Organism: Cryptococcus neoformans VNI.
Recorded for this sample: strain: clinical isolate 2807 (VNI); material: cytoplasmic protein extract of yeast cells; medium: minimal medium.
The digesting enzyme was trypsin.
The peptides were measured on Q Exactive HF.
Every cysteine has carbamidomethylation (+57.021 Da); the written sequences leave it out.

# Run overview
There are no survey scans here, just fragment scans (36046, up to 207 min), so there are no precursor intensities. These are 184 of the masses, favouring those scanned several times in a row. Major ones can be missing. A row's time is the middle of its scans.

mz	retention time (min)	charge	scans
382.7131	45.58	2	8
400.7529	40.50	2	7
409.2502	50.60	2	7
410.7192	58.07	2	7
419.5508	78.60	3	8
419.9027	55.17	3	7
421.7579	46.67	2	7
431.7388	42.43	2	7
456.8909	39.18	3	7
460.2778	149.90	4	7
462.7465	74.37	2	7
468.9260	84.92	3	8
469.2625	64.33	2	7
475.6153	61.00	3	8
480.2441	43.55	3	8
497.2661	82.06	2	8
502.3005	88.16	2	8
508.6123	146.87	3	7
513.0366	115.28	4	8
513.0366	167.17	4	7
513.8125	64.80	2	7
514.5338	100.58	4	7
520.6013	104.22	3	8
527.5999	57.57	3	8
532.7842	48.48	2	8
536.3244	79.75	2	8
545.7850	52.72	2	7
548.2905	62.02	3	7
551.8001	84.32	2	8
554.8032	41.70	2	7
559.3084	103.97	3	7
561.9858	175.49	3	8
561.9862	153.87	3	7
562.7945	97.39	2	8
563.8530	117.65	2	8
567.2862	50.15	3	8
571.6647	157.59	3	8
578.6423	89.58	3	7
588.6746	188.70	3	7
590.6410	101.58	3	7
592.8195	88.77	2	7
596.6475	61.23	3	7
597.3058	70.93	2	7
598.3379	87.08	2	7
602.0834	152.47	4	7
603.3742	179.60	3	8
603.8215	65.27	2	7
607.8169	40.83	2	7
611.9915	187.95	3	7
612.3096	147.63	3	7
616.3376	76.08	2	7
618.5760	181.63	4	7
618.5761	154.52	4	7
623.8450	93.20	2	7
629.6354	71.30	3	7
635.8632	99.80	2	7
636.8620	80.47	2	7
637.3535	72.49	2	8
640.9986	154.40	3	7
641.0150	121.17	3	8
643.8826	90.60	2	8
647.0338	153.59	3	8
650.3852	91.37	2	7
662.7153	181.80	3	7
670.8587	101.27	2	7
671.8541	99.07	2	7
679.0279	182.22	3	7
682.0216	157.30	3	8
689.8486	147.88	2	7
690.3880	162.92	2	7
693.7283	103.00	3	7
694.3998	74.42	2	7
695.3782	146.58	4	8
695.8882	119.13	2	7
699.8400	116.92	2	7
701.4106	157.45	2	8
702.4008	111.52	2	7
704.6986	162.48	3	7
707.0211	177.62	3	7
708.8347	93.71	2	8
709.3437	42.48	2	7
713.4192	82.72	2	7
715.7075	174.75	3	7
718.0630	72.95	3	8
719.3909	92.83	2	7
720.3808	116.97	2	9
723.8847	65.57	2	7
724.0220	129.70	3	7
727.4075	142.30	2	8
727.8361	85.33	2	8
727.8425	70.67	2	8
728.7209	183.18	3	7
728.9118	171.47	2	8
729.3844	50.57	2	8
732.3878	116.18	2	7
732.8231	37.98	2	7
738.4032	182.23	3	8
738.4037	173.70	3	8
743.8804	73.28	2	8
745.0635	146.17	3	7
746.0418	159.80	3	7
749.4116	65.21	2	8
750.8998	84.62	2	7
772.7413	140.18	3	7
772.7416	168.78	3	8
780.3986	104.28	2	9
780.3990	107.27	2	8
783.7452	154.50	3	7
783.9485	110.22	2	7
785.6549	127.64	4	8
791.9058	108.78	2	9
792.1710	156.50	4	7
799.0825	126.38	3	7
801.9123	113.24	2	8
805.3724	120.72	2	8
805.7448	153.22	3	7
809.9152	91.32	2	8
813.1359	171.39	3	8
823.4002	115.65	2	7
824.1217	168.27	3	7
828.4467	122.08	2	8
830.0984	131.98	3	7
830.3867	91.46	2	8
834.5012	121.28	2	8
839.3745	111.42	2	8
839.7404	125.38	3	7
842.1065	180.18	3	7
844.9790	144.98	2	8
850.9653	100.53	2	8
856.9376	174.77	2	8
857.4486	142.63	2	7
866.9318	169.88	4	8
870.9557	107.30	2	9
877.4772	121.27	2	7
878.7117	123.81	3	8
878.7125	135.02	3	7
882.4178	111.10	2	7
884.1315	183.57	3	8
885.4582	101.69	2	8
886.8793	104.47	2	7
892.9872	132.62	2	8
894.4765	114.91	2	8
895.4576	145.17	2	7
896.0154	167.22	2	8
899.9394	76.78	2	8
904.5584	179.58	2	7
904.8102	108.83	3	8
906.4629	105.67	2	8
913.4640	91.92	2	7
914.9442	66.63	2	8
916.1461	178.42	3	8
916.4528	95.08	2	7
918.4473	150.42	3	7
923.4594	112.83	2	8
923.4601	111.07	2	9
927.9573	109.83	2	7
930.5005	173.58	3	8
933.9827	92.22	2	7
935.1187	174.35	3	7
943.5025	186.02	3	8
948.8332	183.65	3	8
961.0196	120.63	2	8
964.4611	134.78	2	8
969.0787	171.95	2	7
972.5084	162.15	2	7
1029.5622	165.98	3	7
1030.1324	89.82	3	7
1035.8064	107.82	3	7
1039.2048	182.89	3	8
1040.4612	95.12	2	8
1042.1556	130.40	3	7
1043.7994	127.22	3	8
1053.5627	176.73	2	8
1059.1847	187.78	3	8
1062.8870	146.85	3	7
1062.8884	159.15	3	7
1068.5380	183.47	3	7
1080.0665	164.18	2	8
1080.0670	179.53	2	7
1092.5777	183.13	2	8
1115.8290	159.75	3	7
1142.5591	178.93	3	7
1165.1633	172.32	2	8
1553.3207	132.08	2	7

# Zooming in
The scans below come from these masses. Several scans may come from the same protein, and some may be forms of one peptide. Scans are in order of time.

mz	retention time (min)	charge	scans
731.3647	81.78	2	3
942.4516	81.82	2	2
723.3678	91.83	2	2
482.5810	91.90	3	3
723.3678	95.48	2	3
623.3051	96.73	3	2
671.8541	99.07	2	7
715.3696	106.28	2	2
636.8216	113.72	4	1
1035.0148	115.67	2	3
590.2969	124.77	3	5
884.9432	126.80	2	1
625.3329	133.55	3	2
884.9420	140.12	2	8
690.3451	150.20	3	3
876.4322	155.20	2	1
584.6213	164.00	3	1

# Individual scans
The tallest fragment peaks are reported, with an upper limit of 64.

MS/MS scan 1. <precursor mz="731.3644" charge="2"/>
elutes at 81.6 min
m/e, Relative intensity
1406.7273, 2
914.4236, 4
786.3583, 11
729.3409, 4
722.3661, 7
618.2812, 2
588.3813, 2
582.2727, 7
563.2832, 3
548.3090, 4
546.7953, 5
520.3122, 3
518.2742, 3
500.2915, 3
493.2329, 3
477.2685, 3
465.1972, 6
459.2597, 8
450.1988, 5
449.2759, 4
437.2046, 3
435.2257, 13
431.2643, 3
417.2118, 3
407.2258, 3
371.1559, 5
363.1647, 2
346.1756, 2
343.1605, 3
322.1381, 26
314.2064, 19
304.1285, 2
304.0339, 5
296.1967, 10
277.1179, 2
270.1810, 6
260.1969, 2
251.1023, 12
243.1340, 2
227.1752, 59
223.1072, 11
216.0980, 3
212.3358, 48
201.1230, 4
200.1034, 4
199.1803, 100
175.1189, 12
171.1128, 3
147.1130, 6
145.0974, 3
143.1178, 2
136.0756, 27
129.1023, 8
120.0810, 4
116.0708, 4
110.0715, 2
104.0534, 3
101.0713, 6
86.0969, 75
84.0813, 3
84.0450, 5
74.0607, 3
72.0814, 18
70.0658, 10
Labelled peaks:
mz,ion
175.1189,y1 +R
582.2727,y4 +M(+15.99)LM(+15.99)
729.3409,y5 +F
786.3583,y6 +G
914.4236,y7 +Q
493.2329,y8^2+ +A
618.2812,y10^2+ +SY
227.1752,b2 +II
314.2064,b3 +S
477.2685,b4 +Y
548.3090,b5 +A
518.2742,y4-CH4SO
296.1967,b3-H2O
459.2597,b4-H2O
199.1803,a2
449.2759,a4
520.3122,a5
722.3661,prec-H2O^2+
200.1034,int. AQ
201.1230,int. IS
223.1072,int. SY-CO
251.1023,int. SY
304.1285,int. SYA-H2O
322.1381,int. SYA
363.1647,int. YAQ
435.2257,int. ISYA
450.1988,int. SYAQ
84.0450,Q-NH3 immonium
86.0969,L/I immonium
101.0713,Q immonium
104.0534,M immonium
120.0810,F immonium
136.0756,Y immonium
Possible identities:
#1 IISYAQGFM(+15.99)LM(+15.99)R (confidence 0.99)
From: 6-phosphogluconate dehydrogenase, decarboxylating (CNAG_07561, J9VI11)

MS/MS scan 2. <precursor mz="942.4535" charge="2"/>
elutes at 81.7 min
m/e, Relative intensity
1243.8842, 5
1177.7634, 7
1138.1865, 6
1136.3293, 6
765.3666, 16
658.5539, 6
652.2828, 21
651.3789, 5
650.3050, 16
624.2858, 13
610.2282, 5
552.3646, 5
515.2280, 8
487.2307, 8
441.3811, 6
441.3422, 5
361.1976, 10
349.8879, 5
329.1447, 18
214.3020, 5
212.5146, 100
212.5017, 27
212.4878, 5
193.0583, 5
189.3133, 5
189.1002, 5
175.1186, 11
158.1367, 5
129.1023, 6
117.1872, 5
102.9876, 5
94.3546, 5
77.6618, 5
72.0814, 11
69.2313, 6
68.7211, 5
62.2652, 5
Labelled peaks:
mz,ion
175.1186,y1 +R
361.1976,y2 +W
650.3050,y5 +AAM(+15.99)
329.1447,b3 +VND
515.2280,b4 +W
652.2828,b5 +H
765.3666,b6 +L
487.2307,a4
624.2858,a5
72.0814,V immonium
Possible identities:
#1 VNDWHLNNAGIAAM(+15.99)WR (confidence 0.90)
From: 6-phosphogluconate dehydrogenase, decarboxylating (CNAG_07561, J9VI11)

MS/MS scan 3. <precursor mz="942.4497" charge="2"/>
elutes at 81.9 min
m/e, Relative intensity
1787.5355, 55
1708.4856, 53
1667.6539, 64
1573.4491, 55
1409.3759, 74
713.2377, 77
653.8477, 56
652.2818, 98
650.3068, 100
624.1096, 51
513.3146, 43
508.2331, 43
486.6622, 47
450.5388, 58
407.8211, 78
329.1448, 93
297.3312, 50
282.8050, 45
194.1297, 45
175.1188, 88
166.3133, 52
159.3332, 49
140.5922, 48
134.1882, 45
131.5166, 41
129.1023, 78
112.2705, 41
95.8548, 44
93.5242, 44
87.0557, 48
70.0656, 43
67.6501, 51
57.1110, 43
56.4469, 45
Same precursor as scan 2 and at about the same time. The peaks in common include scan 2's b3, b5, y1 and y5.
Labelled peaks:
mz,ion
175.1188,y1 +R
508.2331,y3 +M(+15.99)W
650.3068,y5 +AA
329.1448,b3 +VND
652.2818,b5 +WH
87.0557,N immonium
Possible identities:
#1 VNDWHLNNAGIAAM(+15.99)WR (confidence 0.90)
From: 6-phosphogluconate dehydrogenase, decarboxylating (CNAG_07561, J9VI11)

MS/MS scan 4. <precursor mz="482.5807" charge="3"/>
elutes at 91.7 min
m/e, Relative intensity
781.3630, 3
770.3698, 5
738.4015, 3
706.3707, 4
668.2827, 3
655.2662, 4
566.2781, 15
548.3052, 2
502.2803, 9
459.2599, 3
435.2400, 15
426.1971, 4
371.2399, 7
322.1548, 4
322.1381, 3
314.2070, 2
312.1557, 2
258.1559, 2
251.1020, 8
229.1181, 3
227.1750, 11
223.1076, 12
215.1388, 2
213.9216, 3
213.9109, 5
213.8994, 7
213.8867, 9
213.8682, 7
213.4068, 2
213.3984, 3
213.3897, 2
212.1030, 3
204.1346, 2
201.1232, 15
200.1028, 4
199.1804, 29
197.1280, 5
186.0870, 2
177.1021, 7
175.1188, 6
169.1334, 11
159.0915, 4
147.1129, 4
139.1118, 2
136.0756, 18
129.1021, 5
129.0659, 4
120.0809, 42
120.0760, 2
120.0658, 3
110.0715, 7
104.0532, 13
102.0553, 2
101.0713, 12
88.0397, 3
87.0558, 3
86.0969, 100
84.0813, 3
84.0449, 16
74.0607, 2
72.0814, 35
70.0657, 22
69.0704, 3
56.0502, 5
Against scan 1, this peptide measures about 15.99 Da lighter. Recurring here: that scan's b2, b3, b5 and y1. Moved by the same mass: that scan's y4 to 566.2781, y6 to 770.3698.
Labelled peaks:
mz,ion
175.1188,y1 +R
322.1548,y2 +M(+15.99)
435.2400,y3 +L
566.2781,y4 +M
770.3698,y6 +GF
227.1750,b2 +II
314.2070,b3 +S
548.3052,b5 +YA
258.1559,y2-CH4SO
371.2399,y3-CH4SO
502.2803,y4-CH4SO
706.3707,y6-CH4SO
459.2599,b4-H2O
199.1804,a2
186.0870,int. QG
200.1028,int. AQ
201.1232,int. IS
223.1076,int. SY-CO
251.1020,int. SY
322.1381,int. SYA
84.0449,Q-NH3 immonium
86.0969,L/I immonium
101.0713,Q immonium
104.0532,M immonium
120.0809,F immonium
136.0756,Y immonium
Possible identities:
#1 IISYAQGFMLM(+15.99)R (confidence 0.99)
From: 6-phosphogluconate dehydrogenase, decarboxylating (CNAG_07561, J9VI11)

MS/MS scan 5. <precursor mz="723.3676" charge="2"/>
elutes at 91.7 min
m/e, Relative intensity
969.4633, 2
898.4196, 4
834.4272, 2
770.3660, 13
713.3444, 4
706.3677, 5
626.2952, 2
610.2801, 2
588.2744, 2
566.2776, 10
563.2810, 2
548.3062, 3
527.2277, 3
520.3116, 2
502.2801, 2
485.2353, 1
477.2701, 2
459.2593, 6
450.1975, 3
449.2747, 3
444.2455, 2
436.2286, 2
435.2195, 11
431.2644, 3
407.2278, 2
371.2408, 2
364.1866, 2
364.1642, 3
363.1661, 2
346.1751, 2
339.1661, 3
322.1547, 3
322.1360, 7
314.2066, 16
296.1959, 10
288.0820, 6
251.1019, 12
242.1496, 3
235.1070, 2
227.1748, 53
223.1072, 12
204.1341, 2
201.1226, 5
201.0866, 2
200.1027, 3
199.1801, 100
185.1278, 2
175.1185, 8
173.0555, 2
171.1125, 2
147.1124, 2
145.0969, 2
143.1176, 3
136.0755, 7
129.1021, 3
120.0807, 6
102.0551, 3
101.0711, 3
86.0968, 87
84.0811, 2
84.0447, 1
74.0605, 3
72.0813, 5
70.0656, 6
Same neutral mass as scan 4, in a different charge state and at about the same time. Recurring here: that scan's b2, b3, b5, y1, y2, y4 and y6.
Labelled peaks:
mz,ion
175.1185,y1 +R
322.1547,y2 +M(+15.99)
566.2776,y4 +ML
713.3444,y5 +F
770.3660,y6 +G
898.4196,y7 +Q
969.4633,y8 +A
485.2353,y8^2+
610.2801,y10^2+ +SY
227.1748,b2 +II
314.2066,b3 +S
477.2701,b4 +Y
548.3062,b5 +A
371.2408,y3-CH4SO
502.2801,y4-CH4SO
706.3677,y6-CH4SO
834.4272,y7-CH4SO
296.1959,b3-H2O
459.2593,b4-H2O
199.1801,a2
449.2747,a4
520.3116,a5
200.1027,int. AQ
201.1226,int. IS
223.1072,int. SY-CO
235.1070,int. YA
251.1019,int. SY
346.1751,int. ISY-H2O
363.1661,int. YAQ
364.1866,int. ISY
435.2195,int. ISYA
450.1975,int. SYAQ
84.0447,Q-NH3 immonium
86.0968,L/I immonium
101.0711,Q immonium
120.0807,F immonium
136.0755,Y immonium
Possible identities:
#1 IISYAQGFMLM(+15.99)R (confidence 0.90)
#2 IISYAQGFM(+15.99)LMR (confidence 0.05)
From: 6-phosphogluconate dehydrogenase, decarboxylating (CNAG_07561, J9VI11)

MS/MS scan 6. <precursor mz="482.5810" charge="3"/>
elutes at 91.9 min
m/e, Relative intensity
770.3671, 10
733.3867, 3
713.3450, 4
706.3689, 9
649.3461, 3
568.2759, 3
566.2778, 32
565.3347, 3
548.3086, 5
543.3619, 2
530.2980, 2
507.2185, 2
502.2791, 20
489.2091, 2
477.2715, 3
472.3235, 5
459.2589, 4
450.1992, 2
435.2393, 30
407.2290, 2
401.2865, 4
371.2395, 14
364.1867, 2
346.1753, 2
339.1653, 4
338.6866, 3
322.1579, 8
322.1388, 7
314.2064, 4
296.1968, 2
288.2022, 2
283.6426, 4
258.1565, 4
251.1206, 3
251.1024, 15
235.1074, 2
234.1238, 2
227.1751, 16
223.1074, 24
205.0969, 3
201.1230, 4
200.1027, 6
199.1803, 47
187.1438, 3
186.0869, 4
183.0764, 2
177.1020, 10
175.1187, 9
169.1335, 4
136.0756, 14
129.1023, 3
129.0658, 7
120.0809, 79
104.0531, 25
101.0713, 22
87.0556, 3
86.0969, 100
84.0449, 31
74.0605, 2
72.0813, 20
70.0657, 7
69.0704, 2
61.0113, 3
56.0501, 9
The same neutral mass as scan 5, at another charge and at about the same time. Shared peaks include that scan's b3, b4, b5, y1, y2, y4, y5 and y6.
Labelled peaks:
mz,ion
175.1187,y1 +R
322.1579,y2 +M(+15.99)
435.2393,y3 +L
566.2778,y4 +M
283.6426,y4^2+
713.3450,y5 +F
770.3671,y6 +G
227.1751,b2 +II
314.2064,b3 +S
477.2715,b4 +Y
548.3086,b5 +A
733.3867,b7 +QG
258.1565,y2-CH4SO
371.2395,y3-CH4SO
502.2791,y4-CH4SO
649.3461,y5-CH4SO
706.3689,y6-CH4SO
296.1968,b3-H2O
459.2589,b4-H2O
530.2980,b5-H2O
199.1803,a2
177.1020,int. GF-CO
186.0869,int. QG
200.1027,int. AQ
201.1230,int. IS
205.0969,int. GF
223.1074,int. SY-CO
235.1074,int. YA
251.1024,int. SY
322.1388,int. SYA
346.1753,int. ISY-H2O
364.1867,int. ISY
450.1992,int. SYAQ
84.0449,Q-NH3 immonium
86.0969,L/I immonium
101.0713,Q immonium
104.0531,M immonium
120.0809,F immonium
136.0756,Y immonium
Possible identities:
#1 IISYAQGFMLM(+15.99)R (confidence 0.99)
From: 6-phosphogluconate dehydrogenase, decarboxylating (CNAG_07561, J9VI11)

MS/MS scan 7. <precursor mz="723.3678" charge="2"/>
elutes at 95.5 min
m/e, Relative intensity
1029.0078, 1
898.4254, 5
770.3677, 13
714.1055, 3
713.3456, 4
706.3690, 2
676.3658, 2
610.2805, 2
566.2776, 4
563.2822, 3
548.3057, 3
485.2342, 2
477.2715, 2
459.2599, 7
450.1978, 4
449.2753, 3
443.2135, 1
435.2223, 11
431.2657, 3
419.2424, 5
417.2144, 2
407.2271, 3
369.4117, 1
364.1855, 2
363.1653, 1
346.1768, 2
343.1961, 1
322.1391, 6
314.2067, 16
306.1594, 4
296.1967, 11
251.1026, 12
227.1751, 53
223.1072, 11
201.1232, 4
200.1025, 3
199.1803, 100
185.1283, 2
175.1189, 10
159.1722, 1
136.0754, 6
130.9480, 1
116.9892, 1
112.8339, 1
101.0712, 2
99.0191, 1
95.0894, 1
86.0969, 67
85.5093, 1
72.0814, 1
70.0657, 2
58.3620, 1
Same neutral mass as scan 6, at another charge, but 4 min later. A modification may sit on another residue here, which would move the fragments between the two sites. The peaks in common include that scan's b2, b3, b4, b5, y1, y4, y5 and y6.
Labelled peaks:
mz,ion
175.1189,y1 +R
306.1594,y2 +M
419.2424,y3 +L
566.2776,y4 +M(+15.99)
713.3456,y5 +F
770.3677,y6 +G
898.4254,y7 +Q
485.2342,y8^2+ +A
610.2805,y10^2+ +SY
227.1751,b2 +II
314.2067,b3 +S
477.2715,b4 +Y
548.3057,b5 +A
676.3658,b6 +Q
706.3690,y6-CH4SO
296.1967,b3-H2O
459.2599,b4-H2O
199.1803,a2
449.2753,a4
200.1025,int. AQ
201.1232,int. IS
223.1072,int. SY-CO
251.1026,int. SY
322.1391,int. SYA
346.1768,int. ISY-H2O
363.1653,int. YAQ
364.1855,int. ISY
435.2223,int. ISYA
450.1978,int. SYAQ
86.0969,L/I immonium
101.0712,Q immonium
136.0754,Y immonium
Possible identities:
#1 IISYAQGFM(+15.99)LMR (confidence 0.99)
From: 6-phosphogluconate dehydrogenase, decarboxylating (CNAG_07561, J9VI11)

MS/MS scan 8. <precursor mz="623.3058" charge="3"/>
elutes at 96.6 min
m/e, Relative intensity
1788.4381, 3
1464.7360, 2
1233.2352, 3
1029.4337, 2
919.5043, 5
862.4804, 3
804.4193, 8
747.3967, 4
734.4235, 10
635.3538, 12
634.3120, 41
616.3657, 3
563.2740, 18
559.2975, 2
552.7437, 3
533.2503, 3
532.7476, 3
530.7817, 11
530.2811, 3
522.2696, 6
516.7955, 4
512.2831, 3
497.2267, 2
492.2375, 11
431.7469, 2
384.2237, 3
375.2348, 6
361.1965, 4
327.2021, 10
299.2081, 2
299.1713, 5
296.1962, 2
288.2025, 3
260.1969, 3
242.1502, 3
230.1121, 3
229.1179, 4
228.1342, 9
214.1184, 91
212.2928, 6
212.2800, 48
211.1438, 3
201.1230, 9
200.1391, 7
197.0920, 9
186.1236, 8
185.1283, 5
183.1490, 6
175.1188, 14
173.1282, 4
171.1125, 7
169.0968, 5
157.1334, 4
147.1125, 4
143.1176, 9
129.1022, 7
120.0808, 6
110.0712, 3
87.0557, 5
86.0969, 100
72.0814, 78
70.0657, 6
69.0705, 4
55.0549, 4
Against scan 3, the neutral mass is about 15.99 Da lighter. The peaks in common include that scan's y1. Moved by the same mass: that scan's y3 to 492.2375, y5 to 634.3120.
Labelled peaks:
mz,ion
175.1188,y1 +R
361.1965,y2 +W
492.2375,y3 +M
563.2740,y4 +A
634.3120,y5 +A
747.3967,y6 +I
804.4193,y7 +G
214.1184,b2 +VN
497.2267,b8^2+
532.7476,b9^2+ +A
197.0920,b2-NH3
552.7437,b10-NH3^2+
186.1236,a2
143.1176,int. GI-CO
157.1334,int. IA-CO
171.1125,int. GI
185.1283,int. IA
200.1391,int. LN-CO
228.1342,int. LN
242.1502,int. AGI
72.0814,V immonium
86.0969,L/I immonium
87.0557,N immonium
110.0712,H immonium
533.2503,b9^2+ isotope
Possible identities:
#1 VNDWHLNNAGIAAMWR (confidence 0.99)
From: 6-phosphogluconate dehydrogenase, decarboxylating (CNAG_07561, J9VI11)

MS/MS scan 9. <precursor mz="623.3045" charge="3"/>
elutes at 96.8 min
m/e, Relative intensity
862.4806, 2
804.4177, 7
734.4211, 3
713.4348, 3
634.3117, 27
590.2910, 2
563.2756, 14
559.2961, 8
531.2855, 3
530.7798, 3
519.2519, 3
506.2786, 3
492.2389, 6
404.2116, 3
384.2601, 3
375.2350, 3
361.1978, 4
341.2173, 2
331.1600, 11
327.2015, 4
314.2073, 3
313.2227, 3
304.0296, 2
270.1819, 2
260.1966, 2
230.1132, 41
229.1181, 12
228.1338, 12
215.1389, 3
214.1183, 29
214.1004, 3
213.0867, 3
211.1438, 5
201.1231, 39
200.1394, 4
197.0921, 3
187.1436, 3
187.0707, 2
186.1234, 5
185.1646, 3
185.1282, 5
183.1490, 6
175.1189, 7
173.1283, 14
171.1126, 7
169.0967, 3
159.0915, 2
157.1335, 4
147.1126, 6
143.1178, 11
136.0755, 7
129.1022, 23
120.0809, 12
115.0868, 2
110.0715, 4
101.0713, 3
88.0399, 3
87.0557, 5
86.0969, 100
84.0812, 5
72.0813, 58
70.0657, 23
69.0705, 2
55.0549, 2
Same precursor as scan 8 and at about the same time. The peaks in common include that scan's b2, y1, y2, y3, y4, y5 and y7.
Labelled peaks:
mz,ion
175.1189,y1 +R
361.1978,y2 +W
492.2389,y3 +M
563.2756,y4 +A
634.3117,y5 +A
804.4177,y7 +GI
214.1183,b2 +VN
197.0921,b2-NH3
186.1234,a2
143.1178,int. GI-CO
157.1335,int. IA-CO
171.1126,int. GI
185.1282,int. IA
200.1394,int. LN-CO
228.1338,int. LN
72.0813,V immonium
86.0969,L/I immonium
87.0557,N immonium
88.0399,D immonium
110.0715,H immonium
159.0915,W immonium
Possible identities:
#1 VNDWHLNNAGIAAMWR (confidence 0.90)
From: 6-phosphogluconate dehydrogenase, decarboxylating (CNAG_07561, J9VI11)

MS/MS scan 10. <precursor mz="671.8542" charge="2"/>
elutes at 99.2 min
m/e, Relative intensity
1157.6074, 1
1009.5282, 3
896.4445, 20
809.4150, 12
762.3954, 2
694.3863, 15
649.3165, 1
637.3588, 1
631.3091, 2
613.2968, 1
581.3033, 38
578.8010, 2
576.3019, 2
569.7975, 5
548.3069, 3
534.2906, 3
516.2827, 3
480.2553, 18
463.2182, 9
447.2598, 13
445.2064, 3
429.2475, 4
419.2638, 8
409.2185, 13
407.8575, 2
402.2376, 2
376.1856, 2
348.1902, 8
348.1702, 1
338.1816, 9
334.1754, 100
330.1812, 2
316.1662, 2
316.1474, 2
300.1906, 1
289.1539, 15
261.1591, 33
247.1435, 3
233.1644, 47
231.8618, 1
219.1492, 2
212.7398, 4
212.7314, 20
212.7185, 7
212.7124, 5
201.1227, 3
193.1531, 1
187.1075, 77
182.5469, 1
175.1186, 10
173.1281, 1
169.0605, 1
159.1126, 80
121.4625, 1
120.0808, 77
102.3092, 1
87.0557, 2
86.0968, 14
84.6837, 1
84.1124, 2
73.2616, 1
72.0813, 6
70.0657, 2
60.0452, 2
Labelled peaks:
mz,ion
175.1186,y1 +R
338.1816,y2 +Y
409.2185,y3 +A
480.2553,y4 +A
581.3033,y5 +T
694.3863,y6 +I
809.4150,y7 +D
896.4445,y8 +S
1009.5282,y9 +L
578.8010,y10^2+ +F
187.1075,b2 +SV
334.1754,b3 +F
447.2598,b4 +L
534.2906,b5 +S
649.3165,b6 +D
762.3954,b7 +I
569.7975,y10-H2O^2+
316.1662,b3-H2O
429.2475,b4-H2O
516.2827,b5-H2O
631.3091,b6-H2O
60.0452,a1
159.1126,a2
419.2638,a4
173.1281,int. LS-CO
201.1227,int. LS
219.1492,int. VF-CO
233.1644,int. FL-CO
247.1435,int. VF
261.1591,int. FL
316.1474,int. LSD
330.1812,int. FLS-H2O
348.1902,int. FLS
463.2182,int. FLSD
72.0813,V immonium
86.0968,L/I immonium
120.0808,F immonium
Possible identities:
#1 SVFLSDITAAYR (confidence 0.99)
From: 6-phosphogluconate dehydrogenase, decarboxylating (CNAG_07561, J9VI11)

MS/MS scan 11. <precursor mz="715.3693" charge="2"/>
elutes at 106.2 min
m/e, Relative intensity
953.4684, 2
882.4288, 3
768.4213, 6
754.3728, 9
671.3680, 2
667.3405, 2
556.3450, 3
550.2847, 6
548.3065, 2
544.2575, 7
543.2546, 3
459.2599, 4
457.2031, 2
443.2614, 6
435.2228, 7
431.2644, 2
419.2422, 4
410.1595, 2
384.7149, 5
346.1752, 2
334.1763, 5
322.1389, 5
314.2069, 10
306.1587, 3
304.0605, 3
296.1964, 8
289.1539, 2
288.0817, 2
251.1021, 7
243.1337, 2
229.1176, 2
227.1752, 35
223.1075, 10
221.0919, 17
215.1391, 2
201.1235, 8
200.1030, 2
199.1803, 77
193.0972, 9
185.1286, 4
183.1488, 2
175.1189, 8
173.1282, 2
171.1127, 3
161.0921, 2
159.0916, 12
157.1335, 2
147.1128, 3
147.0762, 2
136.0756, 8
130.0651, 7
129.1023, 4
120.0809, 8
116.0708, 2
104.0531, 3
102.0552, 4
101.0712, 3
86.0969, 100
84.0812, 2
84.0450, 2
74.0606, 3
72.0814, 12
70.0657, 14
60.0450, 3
Relative to scan 4, the neutral mass is about 16.00 Da lighter. Shared peaks include scan 4's b2, b3, b5 and y1. Shifted by that mass: that scan's y2 to 306.1587, y3 to 419.2422, y4 to 550.2847, y6 to 754.3728.
Labelled peaks:
mz,ion
175.1189,y1 +R
306.1587,y2 +M
419.2422,y3 +L
550.2847,y4 +M
754.3728,y6 +GF
882.4288,y7 +Q
953.4684,y8 +A
227.1752,b2 +II
314.2069,b3 +S
548.3065,b5 +YA
296.1964,b3-H2O
459.2599,b4-H2O
199.1803,a2
173.1282,int. IS-CO
200.1030,int. AQ
201.1235,int. IS
223.1075,int. SY-CO
251.1021,int. SY
322.1389,int. SYA
435.2228,int. ISYA
60.0450,S immonium
84.0450,Q-NH3 immonium
86.0969,L/I immonium
101.0712,Q immonium
104.0531,M immonium
120.0809,F immonium
136.0756,Y immonium
Possible identities:
#1 IISYAQGFMLMR (confidence 0.99)
From: 6-phosphogluconate dehydrogenase, decarboxylating (CNAG_07561, J9VI11)

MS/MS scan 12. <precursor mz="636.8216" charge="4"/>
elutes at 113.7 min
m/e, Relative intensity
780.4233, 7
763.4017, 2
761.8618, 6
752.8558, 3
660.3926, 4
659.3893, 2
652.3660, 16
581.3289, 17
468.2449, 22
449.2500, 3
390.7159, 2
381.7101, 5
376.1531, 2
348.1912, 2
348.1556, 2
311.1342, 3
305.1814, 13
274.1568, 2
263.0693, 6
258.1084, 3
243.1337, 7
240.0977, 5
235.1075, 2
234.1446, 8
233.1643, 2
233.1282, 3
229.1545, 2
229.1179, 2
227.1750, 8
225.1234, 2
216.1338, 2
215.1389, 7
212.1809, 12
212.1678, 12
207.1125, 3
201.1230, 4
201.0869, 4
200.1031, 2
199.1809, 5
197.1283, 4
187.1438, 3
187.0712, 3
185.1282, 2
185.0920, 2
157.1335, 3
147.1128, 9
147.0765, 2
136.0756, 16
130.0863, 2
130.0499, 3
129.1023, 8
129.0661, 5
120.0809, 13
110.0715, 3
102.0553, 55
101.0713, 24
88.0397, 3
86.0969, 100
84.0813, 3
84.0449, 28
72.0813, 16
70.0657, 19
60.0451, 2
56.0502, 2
Labelled peaks:
mz,ion
147.1128,y1 +K
234.1446,y2 +S
305.1814,y3 +A
468.2449,y4 +Y
581.3289,y5 +L
652.3660,y6 +A
780.4233,y7 +Q
390.7159,y7^2+
201.0869,b2 +EA
348.1556,b3 +F
761.8618,b13^2+
129.1023,y1-H2O
130.0863,y1-NH3
216.1338,y2-H2O
763.4017,y7-NH3
381.7101,y7-H2O^2+
752.8558,b13-H2O^2+
102.0553,a1
157.1335,int. AL-CO
185.1282,int. AL
200.1031,int. QA
201.1230,int. ID-CO
207.1125,int. YA-CO
215.1389,int. LE-CO
225.1234,int. LE-H2O
229.1179,int. ID
235.1075,int. YA
240.0977,int. EQ-H2O
243.1337,int. LE
258.1084,int. EQ
348.1912,int. ALY
60.0451,S immonium
84.0449,E-H2O immonium
84.0813,K-NH3 immonium
86.0969,L/I immonium
88.0397,D immonium
101.0713,Q immonium
120.0809,F immonium
136.0756,Y immonium
Possible identities:
#1 EAFKGDKQQFIDDLEQALYASK (confidence 0.90)
From: 6-phosphogluconate dehydrogenase, decarboxylating (CNAG_07561, J9VI11)

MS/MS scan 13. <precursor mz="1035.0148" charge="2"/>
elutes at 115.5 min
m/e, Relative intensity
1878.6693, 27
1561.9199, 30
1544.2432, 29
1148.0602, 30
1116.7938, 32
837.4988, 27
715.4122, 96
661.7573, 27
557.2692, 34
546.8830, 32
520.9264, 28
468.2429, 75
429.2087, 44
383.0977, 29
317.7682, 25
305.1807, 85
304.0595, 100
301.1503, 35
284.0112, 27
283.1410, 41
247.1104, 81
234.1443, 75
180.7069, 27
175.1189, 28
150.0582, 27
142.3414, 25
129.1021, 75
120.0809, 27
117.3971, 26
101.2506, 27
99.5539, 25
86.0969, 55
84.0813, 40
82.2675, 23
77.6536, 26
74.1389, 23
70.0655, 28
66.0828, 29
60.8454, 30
Compared with scan 12, this peptide measures about 475.24 Da lighter. The peaks in common include scan 12's y2, y3 and y4.
Labelled peaks:
mz,ion
234.1443,y2 +SK
305.1807,y3 +A
468.2429,y4 +Y
301.1503,b3 +GDK
429.2087,b4 +Q
557.2692,b5 +Q
129.1021,y1-H2O
283.1410,b3-H2O
84.0813,K-NH3 immonium
86.0969,L/I immonium
120.0809,F immonium
Possible identities:
#1 GDKQQFIDDLEQALYASK (confidence 0.90)
From: 6-phosphogluconate dehydrogenase, decarboxylating (CNAG_07561, J9VI11)

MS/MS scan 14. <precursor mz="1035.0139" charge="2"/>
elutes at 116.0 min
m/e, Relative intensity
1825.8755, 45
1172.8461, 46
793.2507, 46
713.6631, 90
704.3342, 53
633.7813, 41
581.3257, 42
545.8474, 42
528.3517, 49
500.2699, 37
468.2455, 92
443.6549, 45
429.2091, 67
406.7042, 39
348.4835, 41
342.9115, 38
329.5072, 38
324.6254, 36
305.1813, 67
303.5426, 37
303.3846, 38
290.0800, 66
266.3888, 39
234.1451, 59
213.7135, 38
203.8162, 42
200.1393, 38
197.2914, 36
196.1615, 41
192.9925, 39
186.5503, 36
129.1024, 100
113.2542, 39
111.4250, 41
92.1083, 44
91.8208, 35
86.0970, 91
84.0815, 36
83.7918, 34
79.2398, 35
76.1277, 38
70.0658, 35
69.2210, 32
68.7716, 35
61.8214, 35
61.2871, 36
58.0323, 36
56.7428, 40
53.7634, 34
Same precursor as scan 13. The peaks in common include that scan's b4, y2, y3 and y4.
Labelled peaks:
mz,ion
234.1451,y2 +SK
305.1813,y3 +A
468.2455,y4 +Y
581.3257,y5 +L
429.2091,b4
704.3342,b6 +QF
129.1024,y1-H2O
84.0815,K-NH3 immonium
86.0970,L/I immonium
Possible identities:
#1 GDKQQFIDDLEQALYASK (confidence 0.90)
From: 6-phosphogluconate dehydrogenase, decarboxylating (CNAG_07561, J9VI11)

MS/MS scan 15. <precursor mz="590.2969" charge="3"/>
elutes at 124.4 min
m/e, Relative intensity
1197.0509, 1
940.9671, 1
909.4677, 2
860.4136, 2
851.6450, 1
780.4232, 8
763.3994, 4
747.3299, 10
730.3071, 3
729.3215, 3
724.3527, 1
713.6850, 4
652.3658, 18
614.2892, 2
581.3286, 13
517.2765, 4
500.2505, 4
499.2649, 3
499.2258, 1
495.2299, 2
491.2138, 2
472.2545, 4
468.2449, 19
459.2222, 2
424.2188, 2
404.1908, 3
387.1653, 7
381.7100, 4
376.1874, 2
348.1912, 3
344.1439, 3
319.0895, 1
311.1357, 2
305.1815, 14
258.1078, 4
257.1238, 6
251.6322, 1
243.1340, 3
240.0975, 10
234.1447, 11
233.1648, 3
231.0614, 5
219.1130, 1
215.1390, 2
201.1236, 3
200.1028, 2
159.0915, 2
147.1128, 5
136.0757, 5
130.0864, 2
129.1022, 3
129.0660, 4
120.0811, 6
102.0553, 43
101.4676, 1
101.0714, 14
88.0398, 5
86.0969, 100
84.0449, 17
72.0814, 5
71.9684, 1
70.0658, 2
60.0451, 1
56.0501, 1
Relative to scan 14, the neutral mass is about 300.14 Da lighter. Shared peaks include scan 14's y2, y3, y4 and y5. Moved by the same mass: that scan's b6 to 404.1908 (b3 here).
Labelled peaks:
mz,ion
147.1128,y1 +K
234.1447,y2 +S
305.1815,y3 +A
468.2449,y4 +Y
581.3286,y5 +L
652.3658,y6 +A
780.4232,y7 +Q
909.4677,y8 +E
257.1238,b2 +QQ
404.1908,b3 +F
517.2765,b4 +I
747.3299,b6 +DD
860.4136,b7 +L
129.1022,y1-H2O
130.0864,y1-NH3
763.3994,y7-NH3
381.7100,y7-H2O^2+
240.0975,b2-NH3
387.1653,b3-NH3
499.2649,b4-H2O
500.2505,b4-NH3
614.2892,b5-H2O
729.3215,b6-H2O
730.3071,b6-NH3
101.0714,a1
200.1028,int. QA
215.1390,int. LE-CO
231.0614,int. DD
243.1340,int. LE
258.1078,int. EQ
344.1439,int. IDD
348.1912,int. ALY
376.1874,int. FID
491.2138,int. FIDD
60.0451,S immonium
84.0449,E-H2O immonium
86.0969,L/I immonium
88.0398,D immonium
102.0553,E immonium
120.0811,F immonium
136.0757,Y immonium
Possible identities:
#1 QQFIDDLEQALYASK (confidence 0.99)
From: 6-phosphogluconate dehydrogenase, decarboxylating (CNAG_07561, J9VI11)

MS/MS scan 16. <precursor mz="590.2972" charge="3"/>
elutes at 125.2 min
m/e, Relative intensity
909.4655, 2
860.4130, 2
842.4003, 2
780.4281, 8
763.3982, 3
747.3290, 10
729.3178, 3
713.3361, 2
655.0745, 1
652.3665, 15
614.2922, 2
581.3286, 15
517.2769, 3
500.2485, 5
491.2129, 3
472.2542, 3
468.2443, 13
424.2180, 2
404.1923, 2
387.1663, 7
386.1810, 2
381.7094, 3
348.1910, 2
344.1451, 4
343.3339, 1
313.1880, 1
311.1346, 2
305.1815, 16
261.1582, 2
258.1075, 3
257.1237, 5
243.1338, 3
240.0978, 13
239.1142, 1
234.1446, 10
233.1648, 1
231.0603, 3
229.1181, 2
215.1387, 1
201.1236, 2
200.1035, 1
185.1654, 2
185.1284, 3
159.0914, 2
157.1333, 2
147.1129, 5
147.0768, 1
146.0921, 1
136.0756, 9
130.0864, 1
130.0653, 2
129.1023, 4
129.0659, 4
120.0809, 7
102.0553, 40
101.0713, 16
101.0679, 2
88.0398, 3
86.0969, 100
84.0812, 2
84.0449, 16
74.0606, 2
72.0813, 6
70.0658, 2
Same precursor as scan 15. Recurring here: scan 15's y1, y2, y3, y4, y5, y6, y7 and y8.
Labelled peaks:
mz,ion
147.1129,y1 +K
74.0606,y1^2+
234.1446,y2 +S
305.1815,y3 +A
468.2443,y4 +Y
581.3286,y5 +L
652.3665,y6 +A
780.4281,y7 +Q
909.4655,y8 +E
257.1237,b2 +QQ
404.1923,b3 +F
517.2769,b4 +I
747.3290,b6 +DD
860.4130,b7 +L
129.1023,y1-H2O
130.0864,y1-NH3
763.3982,y7-NH3
381.7094,y7-H2O^2+
239.1142,b2-H2O
240.0978,b2-NH3
386.1810,b3-H2O
387.1663,b3-NH3
500.2485,b4-NH3
614.2922,b5-H2O
729.3178,b6-H2O
842.4003,b7-H2O
101.0713,a1
157.1333,int. AL-CO
185.1284,int. AL
200.1035,int. QA
201.1236,int. ID-CO
215.1387,int. LE-CO
229.1181,int. ID
231.0603,int. DD
233.1648,int. FI-CO
243.1338,int. LE
258.1075,int. EQ
261.1582,int. FI
313.1880,int. QAL
344.1451,int. IDD
348.1910,int. ALY
491.2129,int. FIDD
84.0449,E-H2O immonium
84.0812,K-NH3 immonium
86.0969,L/I immonium
88.0398,D immonium
102.0553,E immonium
120.0809,F immonium
136.0756,Y immonium
Possible identities:
#1 QQFIDDLEQALYASK (confidence 0.99)
From: 6-phosphogluconate dehydrogenase, decarboxylating (CNAG_07561, J9VI11)

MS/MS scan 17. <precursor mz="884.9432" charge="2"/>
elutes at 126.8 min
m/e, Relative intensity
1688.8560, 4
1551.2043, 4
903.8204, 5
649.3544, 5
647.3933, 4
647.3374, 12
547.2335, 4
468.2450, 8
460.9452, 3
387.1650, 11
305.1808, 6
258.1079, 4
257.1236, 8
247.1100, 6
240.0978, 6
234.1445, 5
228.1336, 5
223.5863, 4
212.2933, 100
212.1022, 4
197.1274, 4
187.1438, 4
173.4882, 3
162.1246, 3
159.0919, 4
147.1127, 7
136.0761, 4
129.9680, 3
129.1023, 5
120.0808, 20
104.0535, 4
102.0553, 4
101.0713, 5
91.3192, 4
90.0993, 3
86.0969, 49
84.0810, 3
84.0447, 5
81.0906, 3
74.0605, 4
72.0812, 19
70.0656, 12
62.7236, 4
The same neutral mass as scan 16, at another charge, but 2 min later. Recurring here: scan 16's b2, y1, y2, y3 and y4.
Labelled peaks:
mz,ion
147.1127,y1 +K
234.1445,y2 +S
305.1808,y3 +A
468.2450,y4 +Y
257.1236,b2 +QQ
129.1023,y1-H2O
240.0978,b2-NH3
387.1650,b3-NH3
101.0713,a1
84.0447,E-H2O immonium
84.0810,K-NH3 immonium
86.0969,L/I immonium
102.0553,E immonium
120.0808,F immonium
136.0761,Y immonium
Possible identities:
#1 QQFIDDLEQALYASK (confidence 0.90)
From: 6-phosphogluconate dehydrogenase, decarboxylating (CNAG_07561, J9VI11)

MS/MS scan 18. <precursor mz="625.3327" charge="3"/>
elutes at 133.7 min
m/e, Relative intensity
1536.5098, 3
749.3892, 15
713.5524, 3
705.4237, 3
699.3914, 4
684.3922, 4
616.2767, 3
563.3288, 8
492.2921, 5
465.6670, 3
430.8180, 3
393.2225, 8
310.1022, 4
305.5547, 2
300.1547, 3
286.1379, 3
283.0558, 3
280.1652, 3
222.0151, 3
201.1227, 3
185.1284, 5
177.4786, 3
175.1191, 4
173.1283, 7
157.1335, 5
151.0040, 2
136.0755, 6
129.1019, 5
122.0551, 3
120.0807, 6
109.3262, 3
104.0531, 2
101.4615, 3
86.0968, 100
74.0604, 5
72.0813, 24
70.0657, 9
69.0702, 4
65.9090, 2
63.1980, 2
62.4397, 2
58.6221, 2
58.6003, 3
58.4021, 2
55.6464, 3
Labelled peaks:
mz,ion
175.1191,y1 +R
393.2225,y3 +FA
492.2921,y4 +V
563.3288,y5 +A
749.3892,y7 +GE
185.1284,b2 +AL
300.1547,b3 +D
157.1335,a2
173.1283,int. VT-CO
201.1227,int. VT
70.0657,P immonium
72.0813,V immonium
74.0604,T immonium
86.0968,L/I immonium
104.0531,M immonium
120.0807,F immonium
Possible identities:
#1 ALDNGMPVTLIGEAVFAR (confidence 0.90)
From: 6-phosphogluconate dehydrogenase, decarboxylating (CNAG_07561, J9VI11)

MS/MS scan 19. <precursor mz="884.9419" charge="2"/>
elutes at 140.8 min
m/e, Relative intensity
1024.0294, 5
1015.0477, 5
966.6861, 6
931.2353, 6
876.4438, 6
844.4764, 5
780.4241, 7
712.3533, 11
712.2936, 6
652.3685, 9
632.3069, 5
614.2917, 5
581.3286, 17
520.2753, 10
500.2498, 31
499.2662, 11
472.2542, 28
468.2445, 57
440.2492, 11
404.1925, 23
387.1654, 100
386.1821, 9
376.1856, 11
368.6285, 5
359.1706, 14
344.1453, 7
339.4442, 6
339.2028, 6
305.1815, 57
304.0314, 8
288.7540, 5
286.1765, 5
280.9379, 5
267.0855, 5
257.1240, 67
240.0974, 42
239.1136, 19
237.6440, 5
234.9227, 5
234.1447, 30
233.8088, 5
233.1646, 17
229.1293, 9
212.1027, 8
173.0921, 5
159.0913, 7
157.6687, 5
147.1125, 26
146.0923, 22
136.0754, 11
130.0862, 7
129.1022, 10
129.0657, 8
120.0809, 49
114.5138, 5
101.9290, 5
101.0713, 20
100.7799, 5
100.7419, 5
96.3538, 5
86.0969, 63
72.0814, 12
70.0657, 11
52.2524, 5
The same neutral mass as scan 15, at another charge, but 16 min later. Shared peaks include that scan's b3, y1, y2, y3, y4, y5, y6 and y7.
Labelled peaks:
mz,ion
147.1125,y1 +K
234.1447,y2 +S
305.1815,y3 +A
468.2445,y4 +Y
581.3286,y5 +L
652.3685,y6 +A
780.4241,y7 +Q
257.1240,b2 +QQ
404.1925,b3 +F
632.3069,b5 +ID
129.1022,y1-H2O
130.0862,y1-NH3
239.1136,b2-H2O
240.0974,b2-NH3
386.1821,b3-H2O
387.1654,b3-NH3
499.2662,b4-H2O
500.2498,b4-NH3
614.2917,b5-H2O
101.0713,a1
229.1293,a2
344.1453,int. IDD
376.1856,int. FID
86.0969,L/I immonium
120.0809,F immonium
136.0754,Y immonium
Possible identities:
#1 QQFIDDLEQALYASK (confidence 0.99)
From: 6-phosphogluconate dehydrogenase, decarboxylating (CNAG_07561, J9VI11)

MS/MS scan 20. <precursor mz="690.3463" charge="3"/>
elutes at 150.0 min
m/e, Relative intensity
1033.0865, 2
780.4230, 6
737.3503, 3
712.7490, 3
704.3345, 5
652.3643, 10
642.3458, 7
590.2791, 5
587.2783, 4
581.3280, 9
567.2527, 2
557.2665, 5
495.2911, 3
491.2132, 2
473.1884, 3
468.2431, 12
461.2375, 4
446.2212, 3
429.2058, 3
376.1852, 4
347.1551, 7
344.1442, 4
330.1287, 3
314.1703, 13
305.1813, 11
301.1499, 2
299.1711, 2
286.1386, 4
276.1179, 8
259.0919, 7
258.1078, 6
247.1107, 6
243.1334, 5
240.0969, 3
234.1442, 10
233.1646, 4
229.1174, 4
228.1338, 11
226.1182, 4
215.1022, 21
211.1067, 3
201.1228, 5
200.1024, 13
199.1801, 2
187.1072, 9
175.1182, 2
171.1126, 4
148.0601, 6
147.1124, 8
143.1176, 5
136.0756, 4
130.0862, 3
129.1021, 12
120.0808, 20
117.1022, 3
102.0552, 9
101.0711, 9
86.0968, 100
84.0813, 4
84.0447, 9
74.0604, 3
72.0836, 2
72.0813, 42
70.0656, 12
The same neutral mass as scan 13, in a different charge state, but 35 min later. Shared peaks include scan 13's b3, b4, b5, y2, y3 and y4.
Labelled peaks:
mz,ion
147.1124,y1 +K
74.0604,y1^2+
234.1442,y2 +S
305.1813,y3 +A
468.2431,y4 +Y
581.3280,y5 +L
652.3643,y6 +A
780.4230,y7 +Q
301.1499,b3 +GDK
429.2058,b4 +Q
557.2665,b5 +Q
704.3345,b6 +F
129.1021,y1-H2O
130.0862,y1-NH3
200.1024,int. QA
201.1228,int. ID-CO
229.1174,int. ID
240.0969,int. EQ-H2O
243.1334,int. LE
258.1078,int. EQ
344.1442,int. IDD
376.1852,int. FID
473.1884,int. DDLE
491.2132,int. FIDD
84.0447,E-H2O immonium
84.0813,K-NH3 immonium
86.0968,L/I immonium
101.0711,Q immonium
102.0552,E immonium
120.0808,F immonium
136.0756,Y immonium
Possible identities:
#1 GDKQQFIDDLEQALYASK (confidence 0.99)
From: 6-phosphogluconate dehydrogenase, decarboxylating (CNAG_07561, J9VI11)

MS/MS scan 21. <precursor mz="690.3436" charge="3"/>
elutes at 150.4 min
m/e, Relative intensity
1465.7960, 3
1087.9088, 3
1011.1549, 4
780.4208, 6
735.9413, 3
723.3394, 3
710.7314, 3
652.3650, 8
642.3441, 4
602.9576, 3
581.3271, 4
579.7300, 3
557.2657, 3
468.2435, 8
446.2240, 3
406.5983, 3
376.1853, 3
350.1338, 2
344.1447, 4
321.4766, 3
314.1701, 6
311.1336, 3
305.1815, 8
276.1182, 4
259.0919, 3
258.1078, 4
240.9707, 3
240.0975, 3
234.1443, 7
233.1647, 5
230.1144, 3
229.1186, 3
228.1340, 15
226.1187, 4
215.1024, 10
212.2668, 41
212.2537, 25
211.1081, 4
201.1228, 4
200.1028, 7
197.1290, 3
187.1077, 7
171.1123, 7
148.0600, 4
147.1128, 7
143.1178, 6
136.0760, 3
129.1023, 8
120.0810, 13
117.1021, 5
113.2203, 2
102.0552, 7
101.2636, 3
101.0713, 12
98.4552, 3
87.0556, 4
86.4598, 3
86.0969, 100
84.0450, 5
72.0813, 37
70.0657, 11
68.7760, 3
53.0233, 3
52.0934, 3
The same neutral mass as scan 14, at another charge, but 34 min later. Shared peaks include that scan's y2, y3, y4 and y5.
Labelled peaks:
mz,ion
147.1128,y1 +K
234.1443,y2 +S
305.1815,y3 +A
468.2435,y4 +Y
581.3271,y5 +L
652.3650,y6 +A
780.4208,y7 +Q
557.2657,b5
129.1023,y1-H2O
344.1447,int. IDD
376.1853,int. FID
84.0450,E-H2O immonium
86.0969,L/I immonium
101.0713,Q immonium
102.0552,E immonium
120.0810,F immonium
136.0760,Y immonium
Possible identities:
#1 GDKQQFIDDLEQALYASK (confidence 0.90)
From: 6-phosphogluconate dehydrogenase, decarboxylating (CNAG_07561, J9VI11)

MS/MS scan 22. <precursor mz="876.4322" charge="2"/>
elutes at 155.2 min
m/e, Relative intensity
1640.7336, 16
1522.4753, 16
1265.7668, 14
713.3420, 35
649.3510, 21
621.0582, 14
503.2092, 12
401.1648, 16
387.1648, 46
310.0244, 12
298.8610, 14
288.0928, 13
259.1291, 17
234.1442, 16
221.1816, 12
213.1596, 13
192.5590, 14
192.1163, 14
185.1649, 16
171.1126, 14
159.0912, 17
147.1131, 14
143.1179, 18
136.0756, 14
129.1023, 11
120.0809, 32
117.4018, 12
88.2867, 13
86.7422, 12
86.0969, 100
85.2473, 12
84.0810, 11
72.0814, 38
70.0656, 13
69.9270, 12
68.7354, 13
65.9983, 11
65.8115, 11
Compared with scan 15, this peptide measures about 17.02 Da lighter. Shared peaks include scan 15's y1 and y2. Shifted by that mass: scan 15's b3 to 387.1648.
Labelled peaks:
mz,ion
147.1131,y1 +K
234.1442,y2 +S
387.1648,b3 +(-17.03)-QQF
129.1023,y1-H2O
84.0810,K-NH3 immonium
86.0969,L/I immonium
120.0809,F immonium
136.0756,Y immonium
Possible identities:
#1 (-17.03)-QQFIDDLEQALYASK (confidence 0.60)
From: 6-phosphogluconate dehydrogenase, decarboxylating (CNAG_07561, J9VI11), if the peptide is right

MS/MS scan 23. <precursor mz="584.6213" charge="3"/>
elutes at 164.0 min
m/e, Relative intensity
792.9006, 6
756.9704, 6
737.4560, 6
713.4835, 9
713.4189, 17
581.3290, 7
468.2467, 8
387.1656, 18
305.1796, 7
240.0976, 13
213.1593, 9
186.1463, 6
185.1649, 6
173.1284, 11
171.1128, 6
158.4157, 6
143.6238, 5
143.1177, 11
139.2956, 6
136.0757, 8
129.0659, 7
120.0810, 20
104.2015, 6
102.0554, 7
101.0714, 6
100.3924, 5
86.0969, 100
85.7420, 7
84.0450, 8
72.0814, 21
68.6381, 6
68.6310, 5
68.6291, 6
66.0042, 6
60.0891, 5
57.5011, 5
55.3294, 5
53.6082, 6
Relative to scan 15, this peptide measures about 17.03 Da lighter. Shared peaks include scan 15's y3, y4 and y5. Moved by the same mass: that scan's b2 to 240.0976, b3 to 387.1656.
Labelled peaks:
mz,ion
305.1796,y3 +ASK
468.2467,y4 +Y
581.3290,y5 +L
240.0976,b2 +(-17.03)-QQ
387.1656,b3 +F
84.0450,a1
86.0969,L/I immonium
101.0714,Q immonium
102.0554,E immonium
120.0810,F immonium
136.0757,Y immonium
Possible identities:
#1 (-17.03)-QQFIDDLEQALYASK (confidence 0.90)
From: 6-phosphogluconate dehydrogenase, decarboxylating (CNAG_07561, J9VI11)

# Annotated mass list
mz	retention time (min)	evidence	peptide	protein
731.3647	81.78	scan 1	IISYAQGFM(+15.99)LM(+15.99)R	6-phosphogluconate dehydrogenase, decarboxylating (J9VI11)
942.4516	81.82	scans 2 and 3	VNDWHLNNAGIAAM(+15.99)WR	6-phosphogluconate dehydrogenase, decarboxylating (J9VI11)
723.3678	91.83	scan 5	IISYAQGFMLM(+15.99)R (site uncertain)	6-phosphogluconate dehydrogenase, decarboxylating (J9VI11)
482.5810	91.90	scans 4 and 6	IISYAQGFMLM(+15.99)R	6-phosphogluconate dehydrogenase, decarboxylating (J9VI11)
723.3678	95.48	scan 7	IISYAQGFM(+15.99)LMR	6-phosphogluconate dehydrogenase, decarboxylating (J9VI11)
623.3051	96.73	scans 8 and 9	VNDWHLNNAGIAAMWR	6-phosphogluconate dehydrogenase, decarboxylating (J9VI11)
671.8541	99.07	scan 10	SVFLSDITAAYR	6-phosphogluconate dehydrogenase, decarboxylating (J9VI11)
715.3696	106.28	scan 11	IISYAQGFMLMR	6-phosphogluconate dehydrogenase, decarboxylating (J9VI11)
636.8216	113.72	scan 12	EAFKGDKQQFIDDLEQALYASK	6-phosphogluconate dehydrogenase, decarboxylating (J9VI11)
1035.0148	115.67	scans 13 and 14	GDKQQFIDDLEQALYASK	6-phosphogluconate dehydrogenase, decarboxylating (J9VI11)
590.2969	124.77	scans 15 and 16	QQFIDDLEQALYASK	6-phosphogluconate dehydrogenase, decarboxylating (J9VI11)
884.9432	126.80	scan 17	QQFIDDLEQALYASK	6-phosphogluconate dehydrogenase, decarboxylating (J9VI11)
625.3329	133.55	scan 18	ALDNGMPVTLIGEAVFAR	6-phosphogluconate dehydrogenase, decarboxylating (J9VI11)
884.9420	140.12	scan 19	QQFIDDLEQALYASK	6-phosphogluconate dehydrogenase, decarboxylating (J9VI11)
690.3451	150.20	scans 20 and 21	GDKQQFIDDLEQALYASK	6-phosphogluconate dehydrogenase, decarboxylating (J9VI11)
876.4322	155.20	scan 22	(-17.03)-QQFIDDLEQALYASK (uncertain)	6-phosphogluconate dehydrogenase, decarboxylating (J9VI11), if the peptide is right
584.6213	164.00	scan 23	(-17.03)-QQFIDDLEQALYASK	6-phosphogluconate dehydrogenase, decarboxylating (J9VI11)

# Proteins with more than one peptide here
- Scans 1, 2, 3, 4, 5, 6, 7, 8, 9, 10, 11, 12, 13, 14, 15, 16, 17, 18, 19, 20, 21 and 23: 7 peptides of 6-phosphogluconate dehydrogenase, decarboxylating (CNAG_07561, J9VI11). These scans cover residues 272-289, 311-344, 349-364 and 371-382 of its 491 residues. Scan 22 may belong here too.